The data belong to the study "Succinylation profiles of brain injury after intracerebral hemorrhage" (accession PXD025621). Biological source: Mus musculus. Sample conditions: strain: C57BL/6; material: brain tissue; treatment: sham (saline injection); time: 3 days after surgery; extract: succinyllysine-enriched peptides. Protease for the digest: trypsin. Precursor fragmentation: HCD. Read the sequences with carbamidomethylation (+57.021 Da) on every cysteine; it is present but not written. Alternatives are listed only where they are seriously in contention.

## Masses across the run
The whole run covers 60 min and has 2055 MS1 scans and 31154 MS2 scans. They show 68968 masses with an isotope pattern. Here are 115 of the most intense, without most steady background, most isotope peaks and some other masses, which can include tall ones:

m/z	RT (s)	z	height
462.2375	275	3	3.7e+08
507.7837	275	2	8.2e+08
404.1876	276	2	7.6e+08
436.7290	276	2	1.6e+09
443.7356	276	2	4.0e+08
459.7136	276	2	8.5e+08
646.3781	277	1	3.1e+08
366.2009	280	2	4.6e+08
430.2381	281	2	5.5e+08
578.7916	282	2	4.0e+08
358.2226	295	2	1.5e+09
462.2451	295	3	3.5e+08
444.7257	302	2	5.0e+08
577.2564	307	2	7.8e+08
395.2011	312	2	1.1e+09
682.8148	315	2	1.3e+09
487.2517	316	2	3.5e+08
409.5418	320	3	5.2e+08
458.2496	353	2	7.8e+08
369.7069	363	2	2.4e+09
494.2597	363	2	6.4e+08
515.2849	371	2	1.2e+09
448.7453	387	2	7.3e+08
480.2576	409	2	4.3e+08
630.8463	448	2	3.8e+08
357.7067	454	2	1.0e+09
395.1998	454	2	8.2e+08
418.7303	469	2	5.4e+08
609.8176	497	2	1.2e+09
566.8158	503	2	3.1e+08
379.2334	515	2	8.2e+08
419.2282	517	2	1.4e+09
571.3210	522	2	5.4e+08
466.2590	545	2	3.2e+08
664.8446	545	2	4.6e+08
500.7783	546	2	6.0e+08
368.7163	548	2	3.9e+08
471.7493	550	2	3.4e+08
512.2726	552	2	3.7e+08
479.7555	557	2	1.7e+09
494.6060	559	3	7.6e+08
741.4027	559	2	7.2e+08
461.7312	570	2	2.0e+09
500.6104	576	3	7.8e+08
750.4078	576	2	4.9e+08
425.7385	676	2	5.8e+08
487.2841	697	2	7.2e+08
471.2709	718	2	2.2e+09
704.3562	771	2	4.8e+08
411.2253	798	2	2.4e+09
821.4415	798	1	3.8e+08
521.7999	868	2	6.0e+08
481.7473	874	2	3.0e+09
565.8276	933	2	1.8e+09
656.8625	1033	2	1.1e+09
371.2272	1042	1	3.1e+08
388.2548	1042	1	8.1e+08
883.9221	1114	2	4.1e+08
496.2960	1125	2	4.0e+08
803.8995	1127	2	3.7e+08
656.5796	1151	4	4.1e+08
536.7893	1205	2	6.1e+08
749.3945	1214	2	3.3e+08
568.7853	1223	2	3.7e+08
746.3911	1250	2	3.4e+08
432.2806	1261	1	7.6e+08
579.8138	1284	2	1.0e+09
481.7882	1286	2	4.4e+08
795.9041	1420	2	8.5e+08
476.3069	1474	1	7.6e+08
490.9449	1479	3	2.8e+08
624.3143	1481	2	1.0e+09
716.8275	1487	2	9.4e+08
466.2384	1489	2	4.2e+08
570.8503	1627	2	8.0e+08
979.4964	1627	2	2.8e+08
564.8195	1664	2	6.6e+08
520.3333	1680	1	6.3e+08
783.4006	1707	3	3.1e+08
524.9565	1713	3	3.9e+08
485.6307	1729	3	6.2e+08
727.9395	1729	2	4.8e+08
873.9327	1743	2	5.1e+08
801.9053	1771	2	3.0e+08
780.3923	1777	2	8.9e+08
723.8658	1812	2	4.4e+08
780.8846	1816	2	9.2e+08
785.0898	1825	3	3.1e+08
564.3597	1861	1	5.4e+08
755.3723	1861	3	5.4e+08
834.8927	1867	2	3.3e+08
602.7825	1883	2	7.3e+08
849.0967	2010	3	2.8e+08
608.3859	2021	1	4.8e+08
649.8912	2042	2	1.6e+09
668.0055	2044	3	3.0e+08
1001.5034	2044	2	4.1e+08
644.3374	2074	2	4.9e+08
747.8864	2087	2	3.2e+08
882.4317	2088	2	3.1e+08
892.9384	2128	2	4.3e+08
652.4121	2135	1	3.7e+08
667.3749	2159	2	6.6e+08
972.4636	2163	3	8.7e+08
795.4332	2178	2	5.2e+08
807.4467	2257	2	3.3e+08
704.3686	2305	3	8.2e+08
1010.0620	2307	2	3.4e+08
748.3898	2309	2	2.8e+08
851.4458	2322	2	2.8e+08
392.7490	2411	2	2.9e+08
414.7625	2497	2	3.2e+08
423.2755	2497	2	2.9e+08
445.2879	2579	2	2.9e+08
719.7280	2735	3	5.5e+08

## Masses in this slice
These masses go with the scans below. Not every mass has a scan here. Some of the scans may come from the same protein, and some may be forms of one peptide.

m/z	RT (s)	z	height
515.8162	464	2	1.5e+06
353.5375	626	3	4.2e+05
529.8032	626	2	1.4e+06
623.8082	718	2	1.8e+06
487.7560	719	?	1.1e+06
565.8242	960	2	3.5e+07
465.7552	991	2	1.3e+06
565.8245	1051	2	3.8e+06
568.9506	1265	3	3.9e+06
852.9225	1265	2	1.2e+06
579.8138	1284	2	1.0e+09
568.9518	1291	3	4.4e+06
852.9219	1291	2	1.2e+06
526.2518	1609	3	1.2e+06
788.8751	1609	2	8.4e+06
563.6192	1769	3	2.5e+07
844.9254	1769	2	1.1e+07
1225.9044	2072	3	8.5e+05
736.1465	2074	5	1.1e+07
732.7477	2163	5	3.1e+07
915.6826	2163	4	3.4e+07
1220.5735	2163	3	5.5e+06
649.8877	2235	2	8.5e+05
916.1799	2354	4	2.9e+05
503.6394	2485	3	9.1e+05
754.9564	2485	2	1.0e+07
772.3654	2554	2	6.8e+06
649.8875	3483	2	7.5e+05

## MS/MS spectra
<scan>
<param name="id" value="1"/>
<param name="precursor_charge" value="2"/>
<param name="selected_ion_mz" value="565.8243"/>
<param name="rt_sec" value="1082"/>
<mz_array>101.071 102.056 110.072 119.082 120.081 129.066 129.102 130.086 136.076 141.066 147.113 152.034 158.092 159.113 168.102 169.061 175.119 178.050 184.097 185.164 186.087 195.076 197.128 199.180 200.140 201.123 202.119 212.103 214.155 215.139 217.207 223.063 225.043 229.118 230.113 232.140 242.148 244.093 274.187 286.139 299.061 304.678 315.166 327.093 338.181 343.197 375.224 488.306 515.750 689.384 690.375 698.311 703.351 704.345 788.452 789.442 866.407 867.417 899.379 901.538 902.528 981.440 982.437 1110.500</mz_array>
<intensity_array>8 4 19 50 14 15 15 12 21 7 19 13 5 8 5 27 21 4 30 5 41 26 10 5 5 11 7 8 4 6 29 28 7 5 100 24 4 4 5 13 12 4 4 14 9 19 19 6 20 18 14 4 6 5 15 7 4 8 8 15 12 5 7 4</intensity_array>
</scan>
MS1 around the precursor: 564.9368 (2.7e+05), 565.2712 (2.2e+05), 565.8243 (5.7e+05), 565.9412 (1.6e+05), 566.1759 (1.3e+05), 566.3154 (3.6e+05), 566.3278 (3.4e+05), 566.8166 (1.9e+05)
Rank 1: TQLVSNLK(succ)K, 99%
Source protein: Aspartate aminotransferase, mitochondrial (Got2, P05202)
Labelled peaks:
Q immonium 101.07
y1-H2O 129.10
y1-NH3 130.09
y1 147.11
a2 202.12
b2-H2O 212.10
b2 230.11
internal-SNL 315.17
b3 343.20
y2 375.22
y3 488.31
y5 689.38
y6 788.45
y7 901.54

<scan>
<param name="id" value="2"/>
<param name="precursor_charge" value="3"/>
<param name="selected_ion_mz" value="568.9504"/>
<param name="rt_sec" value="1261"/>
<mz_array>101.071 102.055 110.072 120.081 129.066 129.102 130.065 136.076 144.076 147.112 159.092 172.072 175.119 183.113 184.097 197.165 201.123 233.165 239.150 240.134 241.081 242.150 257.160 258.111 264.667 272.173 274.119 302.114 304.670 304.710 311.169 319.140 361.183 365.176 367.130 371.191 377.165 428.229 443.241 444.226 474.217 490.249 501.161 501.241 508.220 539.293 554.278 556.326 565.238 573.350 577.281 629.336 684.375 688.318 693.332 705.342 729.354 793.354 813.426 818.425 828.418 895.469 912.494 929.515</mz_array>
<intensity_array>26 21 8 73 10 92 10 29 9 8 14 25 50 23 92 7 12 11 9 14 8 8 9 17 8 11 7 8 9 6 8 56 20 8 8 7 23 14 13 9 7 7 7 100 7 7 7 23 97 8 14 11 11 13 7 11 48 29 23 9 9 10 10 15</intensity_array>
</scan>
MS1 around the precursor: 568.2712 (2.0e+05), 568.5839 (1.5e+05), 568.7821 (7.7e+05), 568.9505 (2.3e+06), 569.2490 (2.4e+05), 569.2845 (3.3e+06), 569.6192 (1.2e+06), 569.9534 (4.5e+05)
Rank 1: KQWLQEVK(succ)GM(ox)ADR, 99%
Source protein: Aspartate aminotransferase, mitochondrial (Got2, P05202)
Labelled peaks:
Q immonium 101.07
E immonium 102.06
b2-H2O++ 120.08
W immonium 159.09
y1 175.12
b2-H2O 239.15
b2-NH3 240.13
b2 257.16
y5-H2O++ 274.12
y3 361.18
internal-LQE 371.19
internal-QWL 428.23
b3 443.24
y5-CH4SO 501.24
y4 508.22
b4-NH3 539.29
b4 556.33
y5 565.24
b5 684.38
y6-CH4SO 729.35
y6 793.35
b6 813.43
y7-CH4SO 828.42
b7-NH3 895.47
b7 912.49

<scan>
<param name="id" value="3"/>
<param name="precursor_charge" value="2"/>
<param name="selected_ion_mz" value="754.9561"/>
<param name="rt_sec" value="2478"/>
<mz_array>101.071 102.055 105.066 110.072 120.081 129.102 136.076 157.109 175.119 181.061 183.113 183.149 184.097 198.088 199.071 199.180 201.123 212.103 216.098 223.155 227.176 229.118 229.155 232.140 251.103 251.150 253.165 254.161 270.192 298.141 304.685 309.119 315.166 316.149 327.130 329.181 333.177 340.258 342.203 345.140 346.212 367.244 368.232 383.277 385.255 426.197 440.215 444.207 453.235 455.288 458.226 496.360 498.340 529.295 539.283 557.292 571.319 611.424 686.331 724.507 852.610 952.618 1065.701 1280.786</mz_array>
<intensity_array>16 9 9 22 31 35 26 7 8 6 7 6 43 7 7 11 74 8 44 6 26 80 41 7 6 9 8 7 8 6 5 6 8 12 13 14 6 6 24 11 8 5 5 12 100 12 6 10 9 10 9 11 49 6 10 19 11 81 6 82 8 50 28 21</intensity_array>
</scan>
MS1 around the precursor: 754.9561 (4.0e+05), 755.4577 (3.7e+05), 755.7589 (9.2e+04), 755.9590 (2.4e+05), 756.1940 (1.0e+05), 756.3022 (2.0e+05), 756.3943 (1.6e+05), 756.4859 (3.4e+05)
Rank 1: VESQLK(succ)ILIRPL, 90%
Source protein: Aspartate aminotransferase, mitochondrial (Got2, P05202)
Labelled peaks:
Q immonium 101.07
E immonium 102.06
internal-SQ-H2O 198.09
internal-IL-CO 199.18
a2 201.12
internal-SQ 216.10
internal-IL 227.18
b2 229.12
y2 229.16
internal-RP 254.16
internal-IR 270.19
b3-H2O 298.14
b3 316.15
internal-ESQ-H2O 327.13
internal-SQL 329.18
internal-ILI 340.26
internal-LK(succ) 342.20
internal-ESQ 345.14
y3-H2O 367.24
y3-NH3 368.23
internal-LIR 383.28
y3 385.26
b4-H2O 426.20
b4 444.21
internal-LK(succ)I 455.29
internal-ESQL 458.23
internal-ILIR 496.36
y4 498.34
a5 529.30
b5-H2O 539.28
b5 557.29
y5 611.42
y6 724.51
y7 952.62
y8 1065.70
y10 1280.79

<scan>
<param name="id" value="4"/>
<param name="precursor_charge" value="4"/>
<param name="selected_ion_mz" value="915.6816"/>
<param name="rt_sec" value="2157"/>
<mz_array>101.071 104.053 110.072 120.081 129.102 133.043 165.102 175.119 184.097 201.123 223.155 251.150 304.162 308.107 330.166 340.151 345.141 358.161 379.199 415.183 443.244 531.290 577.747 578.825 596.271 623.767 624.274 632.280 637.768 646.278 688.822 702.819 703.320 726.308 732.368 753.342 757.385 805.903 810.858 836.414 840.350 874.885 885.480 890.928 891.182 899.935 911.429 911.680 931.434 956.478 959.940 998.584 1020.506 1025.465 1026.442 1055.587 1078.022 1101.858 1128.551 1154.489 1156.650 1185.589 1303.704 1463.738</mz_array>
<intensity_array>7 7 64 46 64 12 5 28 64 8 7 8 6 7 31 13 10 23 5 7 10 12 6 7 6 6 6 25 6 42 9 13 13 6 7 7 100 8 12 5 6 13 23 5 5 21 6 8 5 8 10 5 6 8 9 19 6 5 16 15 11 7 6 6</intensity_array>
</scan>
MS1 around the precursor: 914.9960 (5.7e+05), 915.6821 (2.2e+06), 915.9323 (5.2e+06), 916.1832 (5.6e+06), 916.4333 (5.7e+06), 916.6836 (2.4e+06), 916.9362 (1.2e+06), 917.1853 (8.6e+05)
Rank 1: K(succ)EGSSHNWQHITDQIGMFCFTGLKPEQVER, 99%
Source protein: Aspartate aminotransferase, mitochondrial (Got2, P05202)
Labelled peaks:
Q immonium 101.07
M immonium 104.05
H immonium 110.07
F immonium 120.08
C(cam) immonium 133.04
y1 175.12
a1 201.12
internal-HI-CO 223.16
internal-HI 251.15
y2 304.16
internal-FC 308.11
a2 330.17
b2-H2O 340.15
internal-TDQ 345.14
b2 358.16
y6++ 379.20
b3 415.18
y7++ 443.24
y4 531.29
b9++ 577.75
y10++ 578.83
b10-NH3++ 637.77
b10++ 646.28
b11++ 702.82
b11++ isotope 703.32
b6 726.31
y12++ 732.37
b12++ 753.34
y6 757.39
y13++ 805.90
b13++ 810.86
b7 840.35
b14++ 874.89
y7 885.48
y15-H2O++ 890.93
y15++ 899.94
p-NH3++++ 911.43
p-NH3++++ isotope 911.68
b15++ 931.43
y16++ 956.48
b16++ 959.94
y17++ 1020.51
b17++ 1025.47
y9 1055.59
y18++ 1078.02
y19++ 1128.55
b9 1154.49
y11 1303.70
y12 1463.74

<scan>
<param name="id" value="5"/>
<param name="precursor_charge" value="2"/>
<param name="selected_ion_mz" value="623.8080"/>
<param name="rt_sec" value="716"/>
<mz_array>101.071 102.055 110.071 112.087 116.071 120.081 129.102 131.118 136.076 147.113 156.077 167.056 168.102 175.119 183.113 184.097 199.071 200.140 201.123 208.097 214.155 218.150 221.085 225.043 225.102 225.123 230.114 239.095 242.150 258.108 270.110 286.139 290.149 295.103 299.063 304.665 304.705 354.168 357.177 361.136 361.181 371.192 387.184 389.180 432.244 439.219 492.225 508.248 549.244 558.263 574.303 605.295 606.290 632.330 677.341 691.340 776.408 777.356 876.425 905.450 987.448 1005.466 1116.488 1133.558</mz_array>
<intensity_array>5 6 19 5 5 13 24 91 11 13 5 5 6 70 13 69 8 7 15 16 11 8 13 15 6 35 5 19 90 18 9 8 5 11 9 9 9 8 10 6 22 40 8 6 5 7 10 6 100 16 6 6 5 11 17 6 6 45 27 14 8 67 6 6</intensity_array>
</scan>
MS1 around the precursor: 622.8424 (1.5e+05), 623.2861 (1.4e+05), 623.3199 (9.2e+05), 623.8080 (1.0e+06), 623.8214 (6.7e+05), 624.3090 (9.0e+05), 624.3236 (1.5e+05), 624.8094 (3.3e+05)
Rank 1: LQEVK(succ)GMADR, 90%
Source protein: Aspartate aminotransferase, mitochondrial (Got2, P05202)
Labelled peaks:
Q immonium 101.07
E immonium 102.06
R-NH3 immonium 112.09
y1 175.12
a2 214.16
b2-NH3 225.12
internal-QE-CO 230.11
b2 242.15
internal-QE 258.11
internal-K(succ)G 286.14
y2 290.15
b3-NH3 354.17
internal-QEV 357.18
y3 361.18
b3 371.19
y6++ 389.18
y4 492.23
y5 549.24
y9-H2O++ 558.26
y6 777.36
y7 876.43
y8-H2O 987.45
y8 1005.47
y9-NH3 1116.49

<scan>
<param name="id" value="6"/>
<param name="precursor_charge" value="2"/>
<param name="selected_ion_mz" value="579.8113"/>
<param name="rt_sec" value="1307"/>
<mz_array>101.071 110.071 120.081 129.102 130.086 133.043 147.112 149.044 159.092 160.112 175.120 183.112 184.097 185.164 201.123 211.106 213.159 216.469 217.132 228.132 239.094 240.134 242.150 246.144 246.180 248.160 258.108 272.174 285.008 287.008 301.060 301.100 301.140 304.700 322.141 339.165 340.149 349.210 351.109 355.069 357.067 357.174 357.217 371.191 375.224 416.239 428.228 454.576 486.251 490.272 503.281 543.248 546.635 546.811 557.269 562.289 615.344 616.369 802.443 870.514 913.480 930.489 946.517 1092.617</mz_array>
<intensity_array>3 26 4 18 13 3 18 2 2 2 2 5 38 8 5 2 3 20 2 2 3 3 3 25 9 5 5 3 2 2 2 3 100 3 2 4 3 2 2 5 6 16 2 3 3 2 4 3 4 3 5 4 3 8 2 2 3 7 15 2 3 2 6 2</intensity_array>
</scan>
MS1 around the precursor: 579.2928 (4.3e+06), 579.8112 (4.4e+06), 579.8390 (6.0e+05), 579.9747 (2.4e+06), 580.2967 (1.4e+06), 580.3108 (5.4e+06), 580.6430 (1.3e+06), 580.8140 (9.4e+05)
Rank 1: K(succ)QWLQEVK, 99%
Source protein: Aspartate aminotransferase, mitochondrial (Got2, P05202)
Labelled peaks:
Q immonium 101.07
y1-H2O 129.10
y1-NH3 130.09
y1 147.11
W immonium 159.09
a1 201.12
y2 246.18
b2-H2O 339.17
b2-NH3 340.15
b2 357.17
y3-H2O 357.22
internal-LQE 371.19
y3 375.22
internal-QWL 428.23
y4-NH3 486.25
y4 503.28
b3 543.25
internal-WLQE 557.27
y5 616.37
y6 802.44
y7-NH3 913.48
y7 930.49

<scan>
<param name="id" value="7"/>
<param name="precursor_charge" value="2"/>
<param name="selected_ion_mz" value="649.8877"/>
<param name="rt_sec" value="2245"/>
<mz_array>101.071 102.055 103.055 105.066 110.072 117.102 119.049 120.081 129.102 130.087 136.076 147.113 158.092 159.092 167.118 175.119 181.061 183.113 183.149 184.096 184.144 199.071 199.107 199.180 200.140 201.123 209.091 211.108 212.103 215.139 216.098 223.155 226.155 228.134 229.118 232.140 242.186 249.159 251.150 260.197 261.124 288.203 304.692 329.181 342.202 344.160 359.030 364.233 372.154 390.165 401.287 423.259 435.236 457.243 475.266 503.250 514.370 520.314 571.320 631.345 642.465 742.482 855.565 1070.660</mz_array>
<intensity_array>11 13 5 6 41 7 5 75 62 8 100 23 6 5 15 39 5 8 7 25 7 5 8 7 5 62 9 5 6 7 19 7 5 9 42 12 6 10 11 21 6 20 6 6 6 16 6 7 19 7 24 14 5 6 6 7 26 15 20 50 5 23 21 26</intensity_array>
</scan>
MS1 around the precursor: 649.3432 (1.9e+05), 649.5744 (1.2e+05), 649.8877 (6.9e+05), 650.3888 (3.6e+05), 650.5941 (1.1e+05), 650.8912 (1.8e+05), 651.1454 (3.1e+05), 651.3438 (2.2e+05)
Relative to scan 3, the neutral mass is about 210.14 Da lighter. Shared peaks include that scan's b2. Shifted by that mass: that scan's y3 to 175.12 (y1 here), y4 to 288.20 (y2 here), y5 to 401.29 (y3 here), y6 to 514.37 (y4 here), y7 to 742.48 (y5 here).
Rank 1: VESQLK(succ)ILIR, 90%
Source protein: Aspartate aminotransferase, mitochondrial (Got2, P05202)
Labelled peaks:
Q immonium 101.07
E immonium 102.06
y1-NH3 158.09
y1 175.12
a2 201.12
b2-H2O 211.11
b2 229.12
y2 288.20
internal-SQL 329.18
y3 401.29
y4 514.37
y5 742.48
y6 855.57
y8 1070.66

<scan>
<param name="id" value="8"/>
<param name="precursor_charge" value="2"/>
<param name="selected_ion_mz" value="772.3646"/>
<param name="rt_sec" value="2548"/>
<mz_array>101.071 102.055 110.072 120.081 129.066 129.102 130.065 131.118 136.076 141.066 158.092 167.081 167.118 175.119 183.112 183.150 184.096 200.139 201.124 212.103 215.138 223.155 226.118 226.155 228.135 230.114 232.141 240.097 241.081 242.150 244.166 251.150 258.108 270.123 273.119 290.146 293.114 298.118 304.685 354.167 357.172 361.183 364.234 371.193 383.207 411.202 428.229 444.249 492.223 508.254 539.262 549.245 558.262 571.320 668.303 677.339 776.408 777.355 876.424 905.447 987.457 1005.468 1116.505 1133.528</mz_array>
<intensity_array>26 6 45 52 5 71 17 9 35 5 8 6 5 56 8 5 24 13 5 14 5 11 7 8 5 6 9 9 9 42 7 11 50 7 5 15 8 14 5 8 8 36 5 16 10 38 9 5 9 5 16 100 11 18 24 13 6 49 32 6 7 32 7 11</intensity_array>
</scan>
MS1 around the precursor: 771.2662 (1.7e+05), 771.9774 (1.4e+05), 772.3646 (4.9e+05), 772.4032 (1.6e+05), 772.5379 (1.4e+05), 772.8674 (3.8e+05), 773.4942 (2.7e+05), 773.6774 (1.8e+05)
Against scan 5, this peptide measures about 297.11 Da heavier. The peaks in common include that scan's y1, y2, y3, y4, y5, y6, y7 and y8. Shifted by that mass: that scan's b2 to 539.26 (b4 here), b3 to 668.30 (b5 here).
Rank 1: (pyro)-QWLQEVK(succ)GMADR, 99%
Source protein: Aspartate aminotransferase, mitochondrial (Got2, P05202)
Labelled peaks:
Q immonium 101.07
E immonium 102.06
y1-NH3 158.09
y1 175.12
internal-QE-CO 230.11
internal-QE-H2O 240.10
internal-LQ 242.15
internal-QE 258.11
a2 270.12
y2-NH3 273.12
y2 290.15
b2 298.12
y3 361.18
internal-LQE 371.19
a3 383.21
b3 411.20
internal-WLQ 428.23
y4 492.22
b4 539.26
y5 549.25
y9-H2O++ 558.26
b5 668.30
y6 777.36
y7 876.42
y8-H2O 987.46
y8 1005.47
y9-NH3 1116.51
y9 1133.53

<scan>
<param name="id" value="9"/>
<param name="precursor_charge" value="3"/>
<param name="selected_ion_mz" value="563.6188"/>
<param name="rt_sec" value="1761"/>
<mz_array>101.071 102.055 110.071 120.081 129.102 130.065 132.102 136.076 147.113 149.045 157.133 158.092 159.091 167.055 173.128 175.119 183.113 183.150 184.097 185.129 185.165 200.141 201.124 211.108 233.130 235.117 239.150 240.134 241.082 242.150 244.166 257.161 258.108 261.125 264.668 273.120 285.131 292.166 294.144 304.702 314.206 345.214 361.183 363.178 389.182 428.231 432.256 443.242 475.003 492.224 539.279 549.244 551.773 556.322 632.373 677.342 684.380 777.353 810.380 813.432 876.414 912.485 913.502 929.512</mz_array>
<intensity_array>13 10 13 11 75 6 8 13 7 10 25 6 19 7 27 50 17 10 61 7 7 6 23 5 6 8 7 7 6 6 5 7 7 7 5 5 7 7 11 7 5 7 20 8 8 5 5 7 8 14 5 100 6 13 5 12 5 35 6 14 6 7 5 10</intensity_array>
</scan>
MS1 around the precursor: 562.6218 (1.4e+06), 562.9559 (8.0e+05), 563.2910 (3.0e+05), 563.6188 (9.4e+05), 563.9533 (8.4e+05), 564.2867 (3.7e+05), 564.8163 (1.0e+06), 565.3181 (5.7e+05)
Against scan 2, the neutral mass is about 15.99 Da lighter. The peaks in common include scan 2's b2, b3, b4, b5, b6, b7, y1 and y3. Shifted by that mass: that scan's y4 to 492.22, y5 to 549.24, y6 to 777.35.
Rank 1: KQWLQEVK(succ)GMADR, 99%
Source protein: Aspartate aminotransferase, mitochondrial (Got2, P05202)
Labelled peaks:
Q immonium 101.07
E immonium 102.06
b2-H2O++ 120.08
y1-NH3 158.09
W immonium 159.09
y1 175.12
b2-H2O 239.15
b2-NH3 240.13
b2 257.16
y2-NH3 273.12
y3 361.18
y6++ 389.18
internal-QWL 428.23
b3 443.24
y4 492.22
y5 549.24
b4 556.32
b5 684.38
y6 777.35
b6 813.43
y7 876.41
b7 912.49

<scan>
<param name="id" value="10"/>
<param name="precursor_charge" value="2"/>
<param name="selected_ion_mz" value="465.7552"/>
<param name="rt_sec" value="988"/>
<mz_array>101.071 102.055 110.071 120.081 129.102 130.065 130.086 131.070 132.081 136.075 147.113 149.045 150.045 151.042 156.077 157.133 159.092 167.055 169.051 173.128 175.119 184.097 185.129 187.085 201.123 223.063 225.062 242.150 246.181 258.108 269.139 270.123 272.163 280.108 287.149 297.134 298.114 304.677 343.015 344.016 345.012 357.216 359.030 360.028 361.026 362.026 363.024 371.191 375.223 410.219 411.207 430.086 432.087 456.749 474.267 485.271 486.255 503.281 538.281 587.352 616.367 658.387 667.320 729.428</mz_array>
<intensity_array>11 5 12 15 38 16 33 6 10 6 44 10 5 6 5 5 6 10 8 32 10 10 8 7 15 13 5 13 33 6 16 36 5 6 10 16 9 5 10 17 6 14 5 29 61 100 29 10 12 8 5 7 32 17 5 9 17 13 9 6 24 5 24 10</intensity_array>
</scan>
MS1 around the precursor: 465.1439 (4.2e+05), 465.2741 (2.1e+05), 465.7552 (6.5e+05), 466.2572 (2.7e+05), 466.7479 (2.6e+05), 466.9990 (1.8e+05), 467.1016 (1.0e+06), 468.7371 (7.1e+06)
Relative to scan 6, the neutral mass is about 228.11 Da lighter. Shared peaks include scan 6's y1, y2, y3, y4 and y5.
Rank 1: QWLQEVK, 99%
Source protein: Aspartate aminotransferase, mitochondrial (Got2, P05202)
Labelled peaks:
a1 101.07
E immonium 102.06
y1-H2O 129.10
y1-NH3 130.09
y1 147.11
W immonium 159.09
y2 246.18
a2 287.15
b2-H2O 297.13
y3-H2O 357.22
internal-LQE 371.19
y3 375.22
b3-H2O 410.22
b3-NH3 411.21
p-H2O++ 456.75
y4-H2O 485.27
y4-NH3 486.26
y4 503.28
b4-H2O 538.28
y5 616.37
b5-H2O 667.32

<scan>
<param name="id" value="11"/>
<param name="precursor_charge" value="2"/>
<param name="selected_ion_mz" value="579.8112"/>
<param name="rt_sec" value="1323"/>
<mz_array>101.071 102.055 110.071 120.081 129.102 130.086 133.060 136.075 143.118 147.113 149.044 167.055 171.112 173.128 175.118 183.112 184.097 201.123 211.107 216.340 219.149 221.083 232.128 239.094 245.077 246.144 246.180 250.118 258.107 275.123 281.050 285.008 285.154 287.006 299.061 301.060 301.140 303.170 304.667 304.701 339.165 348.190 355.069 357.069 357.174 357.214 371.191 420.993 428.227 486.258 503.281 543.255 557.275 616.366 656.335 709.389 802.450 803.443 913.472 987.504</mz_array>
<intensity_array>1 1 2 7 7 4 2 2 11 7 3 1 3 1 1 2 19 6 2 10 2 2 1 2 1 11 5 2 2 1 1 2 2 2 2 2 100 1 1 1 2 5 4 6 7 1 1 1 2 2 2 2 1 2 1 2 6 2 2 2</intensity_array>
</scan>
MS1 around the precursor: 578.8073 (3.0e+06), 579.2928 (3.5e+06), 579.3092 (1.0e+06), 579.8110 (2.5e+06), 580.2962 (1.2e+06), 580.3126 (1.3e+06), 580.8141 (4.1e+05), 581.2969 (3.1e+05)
Same precursor as scan 6 and at about the same time. The peaks in common include scan 6's b2, b3, y1, y2, y4, y5 and y6.
Rank 1: K(succ)QWLQEVK, 99%
Source protein: Aspartate aminotransferase, mitochondrial (Got2, P05202)
Labelled peaks:
Q immonium 101.07
E immonium 102.06
y1-H2O 129.10
y1-NH3 130.09
y1 147.11
a1 201.12
y2 246.18
b2-H2O 339.17
b2 357.17
y3-H2O 357.21
y4-NH3 486.26
y4 503.28
b3 543.26
y5 616.37
b4 656.34
y6 802.45
y7-NH3 913.47

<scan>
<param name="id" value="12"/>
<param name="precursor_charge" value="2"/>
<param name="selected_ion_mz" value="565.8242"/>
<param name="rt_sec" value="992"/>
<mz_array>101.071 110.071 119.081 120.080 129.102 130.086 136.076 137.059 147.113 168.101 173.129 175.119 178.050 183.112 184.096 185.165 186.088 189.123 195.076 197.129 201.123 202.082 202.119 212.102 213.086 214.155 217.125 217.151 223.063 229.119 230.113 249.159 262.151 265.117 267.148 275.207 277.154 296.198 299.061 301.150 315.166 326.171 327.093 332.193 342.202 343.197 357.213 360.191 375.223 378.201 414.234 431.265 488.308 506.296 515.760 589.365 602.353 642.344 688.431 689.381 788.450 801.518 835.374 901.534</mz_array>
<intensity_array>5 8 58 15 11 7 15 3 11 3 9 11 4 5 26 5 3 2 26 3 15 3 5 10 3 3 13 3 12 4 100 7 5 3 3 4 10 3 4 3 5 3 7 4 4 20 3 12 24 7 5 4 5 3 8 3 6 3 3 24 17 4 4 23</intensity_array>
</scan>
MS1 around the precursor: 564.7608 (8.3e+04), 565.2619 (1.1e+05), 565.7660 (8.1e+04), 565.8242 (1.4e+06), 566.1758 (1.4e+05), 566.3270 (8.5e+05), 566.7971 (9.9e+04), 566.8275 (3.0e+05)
Same precursor as scan 1. The peaks in common include that scan's b2, b3, y1, y2, y3, y5, y6 and y7.
Rank 1: TQLVSNLK(succ)K, 99%
Source protein: Aspartate aminotransferase, mitochondrial (Got2, P05202)
Labelled peaks:
Q immonium 101.07
y1-H2O 129.10
y1-NH3 130.09
y1 147.11
internal-SN 202.08
a2 202.12
b2-H2O 212.10
b2-NH3 213.09
b2 230.11
internal-VSN 301.15
internal-SNL 315.17
b3-NH3 326.17
internal-LK(succ) 342.20
b3 343.20
y2-H2O 357.21
y2 375.22
internal-LVSN 414.23
y3 488.31
y8-H2O++ 506.30
y4 602.35
y5 689.38
y6 788.45
y7 901.53

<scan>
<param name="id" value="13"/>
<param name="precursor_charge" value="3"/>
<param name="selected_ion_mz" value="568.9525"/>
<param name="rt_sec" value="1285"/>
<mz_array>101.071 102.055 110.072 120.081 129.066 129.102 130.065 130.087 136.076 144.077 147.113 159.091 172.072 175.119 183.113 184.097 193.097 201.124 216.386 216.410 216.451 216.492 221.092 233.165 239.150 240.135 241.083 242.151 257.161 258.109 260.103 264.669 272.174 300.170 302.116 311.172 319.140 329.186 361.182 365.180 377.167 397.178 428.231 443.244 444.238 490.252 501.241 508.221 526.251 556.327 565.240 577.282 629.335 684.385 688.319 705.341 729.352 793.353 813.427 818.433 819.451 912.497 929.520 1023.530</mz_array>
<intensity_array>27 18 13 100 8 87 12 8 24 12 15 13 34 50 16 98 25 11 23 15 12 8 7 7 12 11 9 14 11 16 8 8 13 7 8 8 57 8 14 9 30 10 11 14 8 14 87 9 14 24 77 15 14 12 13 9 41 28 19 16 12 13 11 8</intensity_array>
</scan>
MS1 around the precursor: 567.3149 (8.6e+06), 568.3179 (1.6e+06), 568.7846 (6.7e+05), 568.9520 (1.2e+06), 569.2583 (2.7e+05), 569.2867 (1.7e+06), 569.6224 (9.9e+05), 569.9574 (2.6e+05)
The same precursor as scan 2 and at about the same time. The peaks in common include that scan's b5, b6, b7, y1, y3, y4, y5 and y6.
Rank 1: KQWLQEVK(succ)GM(ox)ADR, 99%
Source protein: Aspartate aminotransferase, mitochondrial (Got2, P05202)
Labelled peaks:
Q immonium 101.07
E immonium 102.06
b2-H2O++ 120.08
W immonium 159.09
y1 175.12
b2-H2O 239.15
b2-NH3 240.14
b2 257.16
y3 361.18
y6-CH4SO++ 365.18
y6++ 397.18
internal-QWL 428.23
b3 443.24
y5-CH4SO 501.24
y4 508.22
y12+++ 526.25
b4 556.33
y5 565.24
b5 684.39
y6-CH4SO 729.35
y6 793.35
b6 813.43
b7 912.50

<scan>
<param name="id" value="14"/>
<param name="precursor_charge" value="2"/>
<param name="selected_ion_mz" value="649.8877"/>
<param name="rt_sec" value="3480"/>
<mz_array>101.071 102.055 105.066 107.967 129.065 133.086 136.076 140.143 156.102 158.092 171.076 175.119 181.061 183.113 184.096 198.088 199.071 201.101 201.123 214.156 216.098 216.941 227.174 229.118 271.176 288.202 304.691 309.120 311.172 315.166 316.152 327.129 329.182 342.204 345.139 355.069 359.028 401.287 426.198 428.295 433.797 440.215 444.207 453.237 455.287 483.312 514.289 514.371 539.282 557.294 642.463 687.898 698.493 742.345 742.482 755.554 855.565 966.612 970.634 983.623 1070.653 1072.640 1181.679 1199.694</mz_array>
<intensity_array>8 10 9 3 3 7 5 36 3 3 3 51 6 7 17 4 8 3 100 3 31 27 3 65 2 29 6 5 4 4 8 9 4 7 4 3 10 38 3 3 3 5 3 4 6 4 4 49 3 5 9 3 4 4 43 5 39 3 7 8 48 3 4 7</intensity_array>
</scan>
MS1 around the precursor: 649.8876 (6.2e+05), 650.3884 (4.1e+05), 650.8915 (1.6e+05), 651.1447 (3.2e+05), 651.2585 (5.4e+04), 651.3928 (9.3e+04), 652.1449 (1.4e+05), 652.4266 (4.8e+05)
The same precursor as scan 7, but 21 min later. Shared peaks include scan 7's b2, y1, y2, y3, y4, y5, y6 and y8.
Rank 1: VESQLK(succ)ILIR, 90%
Source protein: Aspartate aminotransferase, mitochondrial (Got2, P05202)
Labelled peaks:
Q immonium 101.07
E immonium 102.06
y1-NH3 158.09
y1 175.12
internal-SQ-H2O 198.09
a2 201.12
internal-SQ 216.10
internal-IL 227.17
b2 229.12
y2-NH3 271.18
y2 288.20
internal-SQL-H2O 311.17
b3 316.15
internal-ESQ-H2O 327.13
internal-SQL 329.18
internal-LK(succ) 342.20
internal-ESQ 345.14
y3 401.29
b4-H2O 426.20
b4 444.21
internal-LK(succ)I 455.29
y4 514.37
b5-H2O 539.28
b5 557.29
y5 742.48
y6 855.57
y7 983.62
y8 1070.65
y9-H2O 1181.68
y9 1199.69

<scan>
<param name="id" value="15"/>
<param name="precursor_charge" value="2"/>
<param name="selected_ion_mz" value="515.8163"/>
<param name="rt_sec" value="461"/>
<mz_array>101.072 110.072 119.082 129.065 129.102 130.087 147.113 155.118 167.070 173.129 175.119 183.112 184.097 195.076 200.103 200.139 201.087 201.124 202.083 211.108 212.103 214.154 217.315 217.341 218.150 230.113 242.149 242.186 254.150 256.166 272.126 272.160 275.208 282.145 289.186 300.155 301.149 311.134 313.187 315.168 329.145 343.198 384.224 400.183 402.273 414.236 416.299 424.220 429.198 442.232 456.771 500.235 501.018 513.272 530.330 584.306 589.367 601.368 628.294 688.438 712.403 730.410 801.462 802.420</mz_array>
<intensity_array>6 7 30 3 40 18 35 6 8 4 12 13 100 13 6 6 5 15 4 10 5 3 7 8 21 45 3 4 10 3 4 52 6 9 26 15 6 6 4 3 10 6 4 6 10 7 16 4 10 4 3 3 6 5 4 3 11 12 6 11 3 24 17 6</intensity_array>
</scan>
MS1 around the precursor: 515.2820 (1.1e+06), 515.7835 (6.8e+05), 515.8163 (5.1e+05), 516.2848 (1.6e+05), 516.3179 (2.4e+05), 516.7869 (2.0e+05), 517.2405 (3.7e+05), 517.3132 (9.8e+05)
Against scan 12, the neutral mass is about 100.02 Da lighter. Shared peaks include that scan's b2, b3 and y1. Moved by the same mass: that scan's y2 to 275.21, y5 to 589.37, y6 to 688.44.
Rank 1: TQLVSNLKK, 70%
Source protein: Aspartate aminotransferase, mitochondrial (Got2, P05202), if the peptide is right
Labelled peaks:
Q immonium 101.07
y1-H2O 129.10
y1-NH3 130.09
y1 147.11
b2-H2O 212.10
b2 230.11
y2 275.21
b3 343.20
y5 589.37
y6 688.44

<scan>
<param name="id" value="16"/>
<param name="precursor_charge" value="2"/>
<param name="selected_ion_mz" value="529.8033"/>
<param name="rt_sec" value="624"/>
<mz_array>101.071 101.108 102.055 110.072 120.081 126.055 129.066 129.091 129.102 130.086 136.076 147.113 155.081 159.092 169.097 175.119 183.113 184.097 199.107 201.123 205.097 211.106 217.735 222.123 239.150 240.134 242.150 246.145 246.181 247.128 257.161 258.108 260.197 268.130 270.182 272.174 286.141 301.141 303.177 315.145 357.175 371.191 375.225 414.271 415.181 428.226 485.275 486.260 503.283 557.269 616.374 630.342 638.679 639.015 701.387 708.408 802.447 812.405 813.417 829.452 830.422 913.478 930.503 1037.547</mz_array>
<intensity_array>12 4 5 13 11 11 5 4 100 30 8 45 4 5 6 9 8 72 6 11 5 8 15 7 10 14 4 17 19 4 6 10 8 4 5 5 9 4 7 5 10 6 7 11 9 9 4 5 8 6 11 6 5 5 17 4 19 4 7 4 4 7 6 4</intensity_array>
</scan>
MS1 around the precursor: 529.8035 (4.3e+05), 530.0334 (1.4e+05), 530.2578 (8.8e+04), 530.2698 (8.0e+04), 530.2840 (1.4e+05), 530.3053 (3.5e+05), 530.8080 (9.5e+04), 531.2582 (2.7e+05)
Against scan 11, this peptide measures about 100.02 Da lighter. The peaks in common include scan 11's y1, y2, y4, y5 and y6. Shifted by that mass: scan 11's b2 to 257.16.
Rank 1: KQWLQEVK, 99%
Source protein: Aspartate aminotransferase, mitochondrial (Got2, P05202)
Labelled peaks:
Q immonium 101.07
a1 101.11
E immonium 102.06
y1-H2O 129.10
y1-NH3 130.09
y1 147.11
W immonium 159.09
b2-H2O 239.15
b2-NH3 240.13
y2 246.18
b2 257.16
internal-QEV 357.18
internal-LQE 371.19
y3 375.23
internal-QWL 428.23
y4-H2O 485.28
y4-NH3 486.26
y4 503.28
internal-WLQE 557.27
y5 616.37
y6 802.45
b6 813.42
y7-NH3 913.48
y7 930.50

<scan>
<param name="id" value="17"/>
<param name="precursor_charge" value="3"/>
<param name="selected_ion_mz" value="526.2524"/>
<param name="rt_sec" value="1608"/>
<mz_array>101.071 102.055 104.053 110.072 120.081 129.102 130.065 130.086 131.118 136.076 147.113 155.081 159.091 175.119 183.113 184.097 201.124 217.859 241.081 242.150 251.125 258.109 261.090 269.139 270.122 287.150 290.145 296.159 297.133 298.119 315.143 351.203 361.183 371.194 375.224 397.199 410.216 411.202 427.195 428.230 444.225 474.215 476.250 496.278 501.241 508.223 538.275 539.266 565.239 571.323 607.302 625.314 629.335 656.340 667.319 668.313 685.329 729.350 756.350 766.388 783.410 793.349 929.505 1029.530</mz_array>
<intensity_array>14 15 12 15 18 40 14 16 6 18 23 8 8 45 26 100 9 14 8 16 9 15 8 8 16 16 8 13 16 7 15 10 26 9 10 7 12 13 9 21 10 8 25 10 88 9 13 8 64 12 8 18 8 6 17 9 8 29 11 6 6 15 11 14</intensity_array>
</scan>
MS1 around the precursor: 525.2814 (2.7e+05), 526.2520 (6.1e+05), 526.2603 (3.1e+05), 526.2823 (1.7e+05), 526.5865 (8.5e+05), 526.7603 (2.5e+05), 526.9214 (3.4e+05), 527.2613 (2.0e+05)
Against scan 2, the neutral mass is about 128.09 Da lighter. The peaks in common include scan 2's y1, y3, y4, y5 and y6. Shifted by that mass: scan 2's b3 to 315.14 (b2 here), b4 to 428.23 (b3 here), b6 to 685.33 (b5 here).
Rank 1: QWLQEVK(succ)GM(ox)ADR, 99%
Source protein: Aspartate aminotransferase, mitochondrial (Got2, P05202)
Labelled peaks:
a1 101.07
E immonium 102.06
M immonium 104.05
W immonium 159.09
y1 175.12
a2 287.15
y2 290.15
b2-H2O 297.13
b2-NH3 298.12
b2 315.14
y3 361.18
internal-LQE 371.19
b3-H2O 410.22
b3-NH3 411.20
b3 428.23
y5-CH4SO 501.24
y4 508.22
b4-H2O 538.28
b4-NH3 539.27
y5 565.24
b5-H2O 667.32
b5 685.33
y6-CH4SO 729.35
b6-H2O 766.39
y6 793.35

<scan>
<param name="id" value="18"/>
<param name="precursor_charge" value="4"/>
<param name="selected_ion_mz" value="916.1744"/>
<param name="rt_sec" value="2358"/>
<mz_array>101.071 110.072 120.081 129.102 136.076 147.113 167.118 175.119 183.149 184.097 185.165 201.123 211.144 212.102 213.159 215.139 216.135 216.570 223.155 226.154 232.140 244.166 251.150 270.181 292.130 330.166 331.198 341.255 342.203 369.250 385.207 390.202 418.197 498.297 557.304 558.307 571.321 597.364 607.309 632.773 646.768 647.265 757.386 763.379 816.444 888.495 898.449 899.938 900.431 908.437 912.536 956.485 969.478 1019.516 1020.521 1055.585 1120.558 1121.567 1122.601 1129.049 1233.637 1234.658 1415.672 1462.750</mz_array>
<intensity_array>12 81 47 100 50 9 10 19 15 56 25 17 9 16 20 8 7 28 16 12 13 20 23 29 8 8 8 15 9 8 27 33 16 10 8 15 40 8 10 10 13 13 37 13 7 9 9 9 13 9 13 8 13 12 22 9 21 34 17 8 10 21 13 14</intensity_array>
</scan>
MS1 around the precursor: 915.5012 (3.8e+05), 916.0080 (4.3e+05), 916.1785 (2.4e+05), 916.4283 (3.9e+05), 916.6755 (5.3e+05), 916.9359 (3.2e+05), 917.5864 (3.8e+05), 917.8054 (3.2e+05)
Rank 1: K(succ)EGSSHN(deam)WQHITDQIGMFCFTGLKPEQVER via the M+1 peak, 30% / K(succ)EGSSHNWQ(deam)HITDQIGMFCFTGLKPEQVER via the M+1 peak, 10%
Source protein: Aspartate aminotransferase, mitochondrial (Got2, P05202), if the peptide is right
Labelled peaks for the leading candidate:
Q immonium 101.07
H immonium 110.07
F immonium 120.08
y1 175.12
a1 201.12
a2 330.17
b10++ 646.77
b10++ isotope 647.27
y6 757.39
y15++ 899.94
y16++ 956.49
y17++ 1020.52
y9 1055.59

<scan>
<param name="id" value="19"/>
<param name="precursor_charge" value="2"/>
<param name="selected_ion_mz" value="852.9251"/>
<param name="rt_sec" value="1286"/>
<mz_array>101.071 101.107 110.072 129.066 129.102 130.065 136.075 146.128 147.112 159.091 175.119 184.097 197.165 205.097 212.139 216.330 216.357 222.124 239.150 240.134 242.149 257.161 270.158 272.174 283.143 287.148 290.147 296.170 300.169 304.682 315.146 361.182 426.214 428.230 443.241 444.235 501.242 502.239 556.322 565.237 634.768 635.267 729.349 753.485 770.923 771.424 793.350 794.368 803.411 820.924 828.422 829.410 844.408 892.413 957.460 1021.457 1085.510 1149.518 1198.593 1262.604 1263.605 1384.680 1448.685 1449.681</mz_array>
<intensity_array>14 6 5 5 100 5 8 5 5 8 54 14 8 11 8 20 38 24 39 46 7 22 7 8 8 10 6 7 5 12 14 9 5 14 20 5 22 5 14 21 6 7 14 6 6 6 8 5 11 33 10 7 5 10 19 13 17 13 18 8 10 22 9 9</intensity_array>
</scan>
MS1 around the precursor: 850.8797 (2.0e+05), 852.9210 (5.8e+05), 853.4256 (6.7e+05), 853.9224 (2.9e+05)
Same neutral mass as scan 13, in a different charge state and at about the same time. The peaks in common include that scan's b2, b3, b4, y1, y3, y5 and y6.
Rank 1: KQWLQEVK(succ)GM(ox)ADR, 99%
Source protein: Aspartate aminotransferase, mitochondrial (Got2, P05202)
Labelled peaks:
Q immonium 101.07
a1 101.11
W immonium 159.09
y1 175.12
b2-H2O 239.15
b2-NH3 240.13
b2 257.16
y2 290.15
y3 361.18
b3-NH3 426.21
internal-QWL 428.23
b3 443.24
y5-CH4SO 501.24
b4 556.32
y5 565.24
y6-CH4SO 729.35
y6 793.35
p-CH4SO++ 820.92
y7-CH4SO 828.42
p-NH3++ 844.41
y7 892.41
y8-CH4SO 957.46
y8 1021.46
y9 1149.52
y10 1262.60
y10 isotope 1263.61
y11-CH4SO 1384.68
y11 1448.69
y11 isotope 1449.68

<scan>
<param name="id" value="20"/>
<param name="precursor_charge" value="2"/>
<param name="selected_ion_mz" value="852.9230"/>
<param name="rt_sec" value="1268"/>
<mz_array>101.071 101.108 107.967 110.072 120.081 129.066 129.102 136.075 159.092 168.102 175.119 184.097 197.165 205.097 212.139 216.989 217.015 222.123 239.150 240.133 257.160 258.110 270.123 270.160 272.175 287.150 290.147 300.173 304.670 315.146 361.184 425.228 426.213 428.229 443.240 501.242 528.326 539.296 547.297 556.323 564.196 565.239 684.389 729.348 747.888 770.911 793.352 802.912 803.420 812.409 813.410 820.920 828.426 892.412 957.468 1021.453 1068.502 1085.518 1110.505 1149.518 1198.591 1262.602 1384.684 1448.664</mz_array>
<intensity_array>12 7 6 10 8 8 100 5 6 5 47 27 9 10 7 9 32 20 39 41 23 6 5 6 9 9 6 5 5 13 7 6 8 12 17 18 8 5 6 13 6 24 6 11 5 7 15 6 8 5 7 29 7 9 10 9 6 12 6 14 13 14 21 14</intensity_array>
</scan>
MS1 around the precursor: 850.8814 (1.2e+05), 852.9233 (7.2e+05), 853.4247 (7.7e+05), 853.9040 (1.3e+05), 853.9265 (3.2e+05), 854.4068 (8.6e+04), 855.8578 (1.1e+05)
The same neutral mass as scan 2, in a different charge state and at about the same time. Recurring here: scan 2's b3, b4, b5, b6, y1, y3, y5 and y6.
Rank 1: KQWLQEVK(succ)GM(ox)ADR, 99%
Source protein: Aspartate aminotransferase, mitochondrial (Got2, P05202)
Labelled peaks:
Q immonium 101.07
a1 101.11
W immonium 159.09
y1 175.12
b2-H2O 239.15
b2-NH3 240.13
b2 257.16
y2 290.15
y3 361.18
b3-H2O 425.23
b3-NH3 426.21
internal-QWL 428.23
b3 443.24
y5-CH4SO 501.24
a4 528.33
b4-NH3 539.30
b4 556.32
y5 565.24
b5 684.39
y6-CH4SO 729.35
y6 793.35
b6 813.41
p-CH4SO++ 820.92
y7-CH4SO 828.43
y7 892.41
y8-CH4SO 957.47
y8 1021.45
y9-CH4SO 1085.52
y9 1149.52
y10 1262.60
y11-CH4SO 1384.68
y11 1448.66

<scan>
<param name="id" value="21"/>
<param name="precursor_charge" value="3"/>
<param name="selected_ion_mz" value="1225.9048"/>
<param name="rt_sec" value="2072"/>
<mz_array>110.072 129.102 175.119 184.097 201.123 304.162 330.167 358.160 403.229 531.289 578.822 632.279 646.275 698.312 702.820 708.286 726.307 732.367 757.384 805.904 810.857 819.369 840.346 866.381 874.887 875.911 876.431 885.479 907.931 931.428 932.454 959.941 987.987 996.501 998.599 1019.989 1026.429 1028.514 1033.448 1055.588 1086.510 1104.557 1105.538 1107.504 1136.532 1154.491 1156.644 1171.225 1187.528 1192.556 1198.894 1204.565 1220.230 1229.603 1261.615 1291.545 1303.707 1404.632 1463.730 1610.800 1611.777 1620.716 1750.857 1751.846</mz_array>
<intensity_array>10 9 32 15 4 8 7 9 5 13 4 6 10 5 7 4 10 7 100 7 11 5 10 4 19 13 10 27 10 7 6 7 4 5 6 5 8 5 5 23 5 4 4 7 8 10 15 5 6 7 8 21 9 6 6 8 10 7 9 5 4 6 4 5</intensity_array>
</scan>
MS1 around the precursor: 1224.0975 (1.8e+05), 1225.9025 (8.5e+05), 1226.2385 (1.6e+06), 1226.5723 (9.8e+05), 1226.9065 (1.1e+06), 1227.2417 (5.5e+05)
Against scan 4, this peptide measures about 16.00 Da heavier. Shared peaks include scan 4's y6, y7, y9, y10++, y11, y12, y12++ and y13++. Shifted by that mass, divided by the ion's charge: that scan's b17++ to 1033.45, y15++ to 907.93, y17++ to 1028.51, y19++ to 1136.53.
Rank 1: K(succ)EGSSHNWQHITDQIGM(ox)FCFTGLKPEQVER, 99%
Source protein: Aspartate aminotransferase, mitochondrial (Got2, P05202)
Labelled peaks:
H immonium 110.07
y1 175.12
a1 201.12
y2 304.16
a2 330.17
b2 358.16
y3 403.23
y4 531.29
y10++ 578.82
b10++ 646.28
a6 698.31
b11++ 702.82
b6-H2O 708.29
b6 726.31
y12++ 732.37
y6 757.38
y13++ 805.90
b13++ 810.86
b7 840.35
b14-NH3++ 866.38
b14++ 874.89
y7 885.48
y15++ 907.93
b15++ 931.43
b16++ 959.94
y17-CH4SO++ 996.50
y17-NH3++ 1019.99
b8 1026.43
y17++ 1028.51
b17++ 1033.45
y9 1055.59
y19++ 1136.53
b9 1154.49
y10 1156.64
p-CH4SO+++ 1204.57
p-NH3+++ 1220.23
y21++ 1261.62
b10 1291.55
y11 1303.71
b11 1404.63
y12 1463.73
y13 1610.80
b13 1620.72
y15-CH4SO 1750.86
y15-CH4SO isotope 1751.85

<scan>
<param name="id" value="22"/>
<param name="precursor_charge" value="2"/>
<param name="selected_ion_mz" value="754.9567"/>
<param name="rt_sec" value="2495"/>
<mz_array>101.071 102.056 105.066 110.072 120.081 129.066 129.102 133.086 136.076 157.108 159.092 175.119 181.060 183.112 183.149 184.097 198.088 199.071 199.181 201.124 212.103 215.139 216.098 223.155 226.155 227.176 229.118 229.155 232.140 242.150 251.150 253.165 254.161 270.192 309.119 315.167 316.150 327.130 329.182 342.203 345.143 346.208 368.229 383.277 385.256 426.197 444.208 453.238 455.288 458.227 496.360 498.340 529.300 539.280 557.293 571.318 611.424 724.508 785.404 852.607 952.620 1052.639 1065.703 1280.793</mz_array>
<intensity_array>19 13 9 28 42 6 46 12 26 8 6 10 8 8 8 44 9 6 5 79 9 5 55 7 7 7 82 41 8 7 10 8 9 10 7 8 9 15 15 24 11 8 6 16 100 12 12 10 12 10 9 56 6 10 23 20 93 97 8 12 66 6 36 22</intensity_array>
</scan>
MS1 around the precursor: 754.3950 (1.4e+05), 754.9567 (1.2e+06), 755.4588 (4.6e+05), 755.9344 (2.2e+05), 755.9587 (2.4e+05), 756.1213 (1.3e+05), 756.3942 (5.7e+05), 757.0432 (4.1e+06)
Same precursor as scan 3 and at about the same time. Shared peaks include that scan's y2, y3, y4, y5, y6, y7, y8 and y10.
Rank 1: VESQLK(succ)ILIRPL, 90%
Source protein: Aspartate aminotransferase, mitochondrial (Got2, P05202)
Labelled peaks:
Q immonium 101.07
E immonium 102.06
internal-SQ-H2O 198.09
internal-IL-CO 199.18
a2 201.12
internal-SQ 216.10
internal-IL 227.18
b2 229.12
y2 229.16
internal-QL 242.15
internal-RP 254.16
internal-IR 270.19
b3 316.15
internal-ESQ-H2O 327.13
internal-SQL 329.18
internal-LK(succ) 342.20
internal-ESQ 345.14
y3-NH3 368.23
internal-LIR 383.28
y3 385.26
b4-H2O 426.20
b4 444.21
internal-LK(succ)I 455.29
internal-ESQL 458.23
internal-ILIR 496.36
y4 498.34
a5 529.30
b5-H2O 539.28
b5 557.29
y5 611.42
y6 724.51
b6 785.40
y7 952.62
y8 1065.70
y10 1280.79

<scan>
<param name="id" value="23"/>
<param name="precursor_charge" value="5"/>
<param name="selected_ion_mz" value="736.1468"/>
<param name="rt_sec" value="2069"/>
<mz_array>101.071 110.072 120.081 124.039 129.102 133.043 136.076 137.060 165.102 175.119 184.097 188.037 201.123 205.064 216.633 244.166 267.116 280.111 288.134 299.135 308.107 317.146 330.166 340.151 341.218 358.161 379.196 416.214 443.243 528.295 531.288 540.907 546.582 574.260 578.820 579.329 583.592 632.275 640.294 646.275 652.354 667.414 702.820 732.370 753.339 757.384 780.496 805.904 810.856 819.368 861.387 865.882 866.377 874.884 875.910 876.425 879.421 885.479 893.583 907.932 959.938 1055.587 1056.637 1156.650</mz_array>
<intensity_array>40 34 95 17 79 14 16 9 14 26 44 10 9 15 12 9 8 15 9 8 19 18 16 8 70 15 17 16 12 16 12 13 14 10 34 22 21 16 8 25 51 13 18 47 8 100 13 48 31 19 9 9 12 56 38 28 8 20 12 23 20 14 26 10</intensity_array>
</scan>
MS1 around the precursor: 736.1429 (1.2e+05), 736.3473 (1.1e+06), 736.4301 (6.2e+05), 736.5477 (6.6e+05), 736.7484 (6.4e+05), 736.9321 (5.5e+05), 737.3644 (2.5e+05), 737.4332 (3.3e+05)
Rank 1: K(succ)EGSSHNWQHITDQIGM(ox)FCFTGLKPEQVER via the M+1 peak, 90%
Source protein: Aspartate aminotransferase, mitochondrial (Got2, P05202)
Labelled peaks:
Q immonium 101.07
H immonium 110.07
F immonium 120.08
C(cam) immonium 133.04
y1 175.12
a1 201.12
internal-GM(ox) 205.06
internal-FC-CO 280.11
internal-FC 308.11
a2 330.17
b2-H2O 340.15
b2 358.16
y6++ 379.20
y7++ 443.24
y9++ 528.30
y4 531.29
b13+++ 540.91
y10++ 578.82
b14+++ 583.59
b16+++ 640.29
b10++ 646.28
y11++ 652.35
b11++ 702.82
y12++ 732.37
b12++ 753.34
y6 757.38
y13++ 805.90
b13++ 810.86
b14-H2O++ 865.88
b14-NH3++ 866.38
b14++ 874.88
y14++ 879.42
y7 885.48
y15++ 907.93
b16++ 959.94
y9 1055.59

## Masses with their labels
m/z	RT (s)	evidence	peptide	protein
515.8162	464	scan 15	TQLVSNLKK (uncertain)	Got2, if the peptide is right
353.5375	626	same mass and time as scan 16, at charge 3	KQWLQEVK	Got2
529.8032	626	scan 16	KQWLQEVK	Got2
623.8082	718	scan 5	LQEVK(succ)GMADR	Got2
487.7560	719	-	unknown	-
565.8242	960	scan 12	TQLVSNLK(succ)K	Got2
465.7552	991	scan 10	QWLQEVK	Got2
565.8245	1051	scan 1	TQLVSNLK(succ)K	Got2
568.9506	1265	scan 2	KQWLQEVK(succ)GM(ox)ADR	Got2
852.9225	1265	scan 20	KQWLQEVK(succ)GM(ox)ADR	Got2
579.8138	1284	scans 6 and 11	K(succ)QWLQEVK	Got2
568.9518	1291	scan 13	KQWLQEVK(succ)GM(ox)ADR	Got2
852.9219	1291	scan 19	KQWLQEVK(succ)GM(ox)ADR	Got2
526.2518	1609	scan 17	QWLQEVK(succ)GM(ox)ADR	Got2
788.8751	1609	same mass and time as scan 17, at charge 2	QWLQEVK(succ)GM(ox)ADR	Got2
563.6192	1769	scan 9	KQWLQEVK(succ)GMADR	Got2
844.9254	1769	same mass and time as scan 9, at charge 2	KQWLQEVK(succ)GMADR	Got2
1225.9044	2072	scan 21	K(succ)EGSSHNWQHITDQIGM(ox)FCFTGLKPEQVER	Got2
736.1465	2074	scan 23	K(succ)EGSSHNWQHITDQIGM(ox)FCFTGLKPEQVER via the M+1 peak	Got2
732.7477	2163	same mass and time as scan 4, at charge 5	K(succ)EGSSHNWQHITDQIGMFCFTGLKPEQVER	Got2
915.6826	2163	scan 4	K(succ)EGSSHNWQHITDQIGMFCFTGLKPEQVER	Got2
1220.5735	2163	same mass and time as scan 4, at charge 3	K(succ)EGSSHNWQHITDQIGMFCFTGLKPEQVER	Got2
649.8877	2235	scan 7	VESQLK(succ)ILIR	Got2
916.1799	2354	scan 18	K(succ)EGSSHN(deam)WQHITDQIGMFCFTGLKPEQVER via the M+1 peak (only a guess)	Got2, if the peptide is right
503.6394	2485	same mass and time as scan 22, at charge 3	VESQLK(succ)ILIRPL	Got2
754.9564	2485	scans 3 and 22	VESQLK(succ)ILIRPL	Got2
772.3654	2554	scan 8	(pyro)-QWLQEVK(succ)GMADR	Got2
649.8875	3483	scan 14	VESQLK(succ)ILIR	Got2

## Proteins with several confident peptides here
- Scans 1, 2, 3, 4, 5, 6, 7, 8, 9, 10, 11, 12, 13, 14, 16, 17, 19, 20, 21, 22 and 23: 9 peptides of Aspartate aminotransferase, mitochondrial (Got2, P05202). These scans cover residues 304-315, 338-350 and 356-393 of its 430 residues. Scans 15 and 18 may belong here too.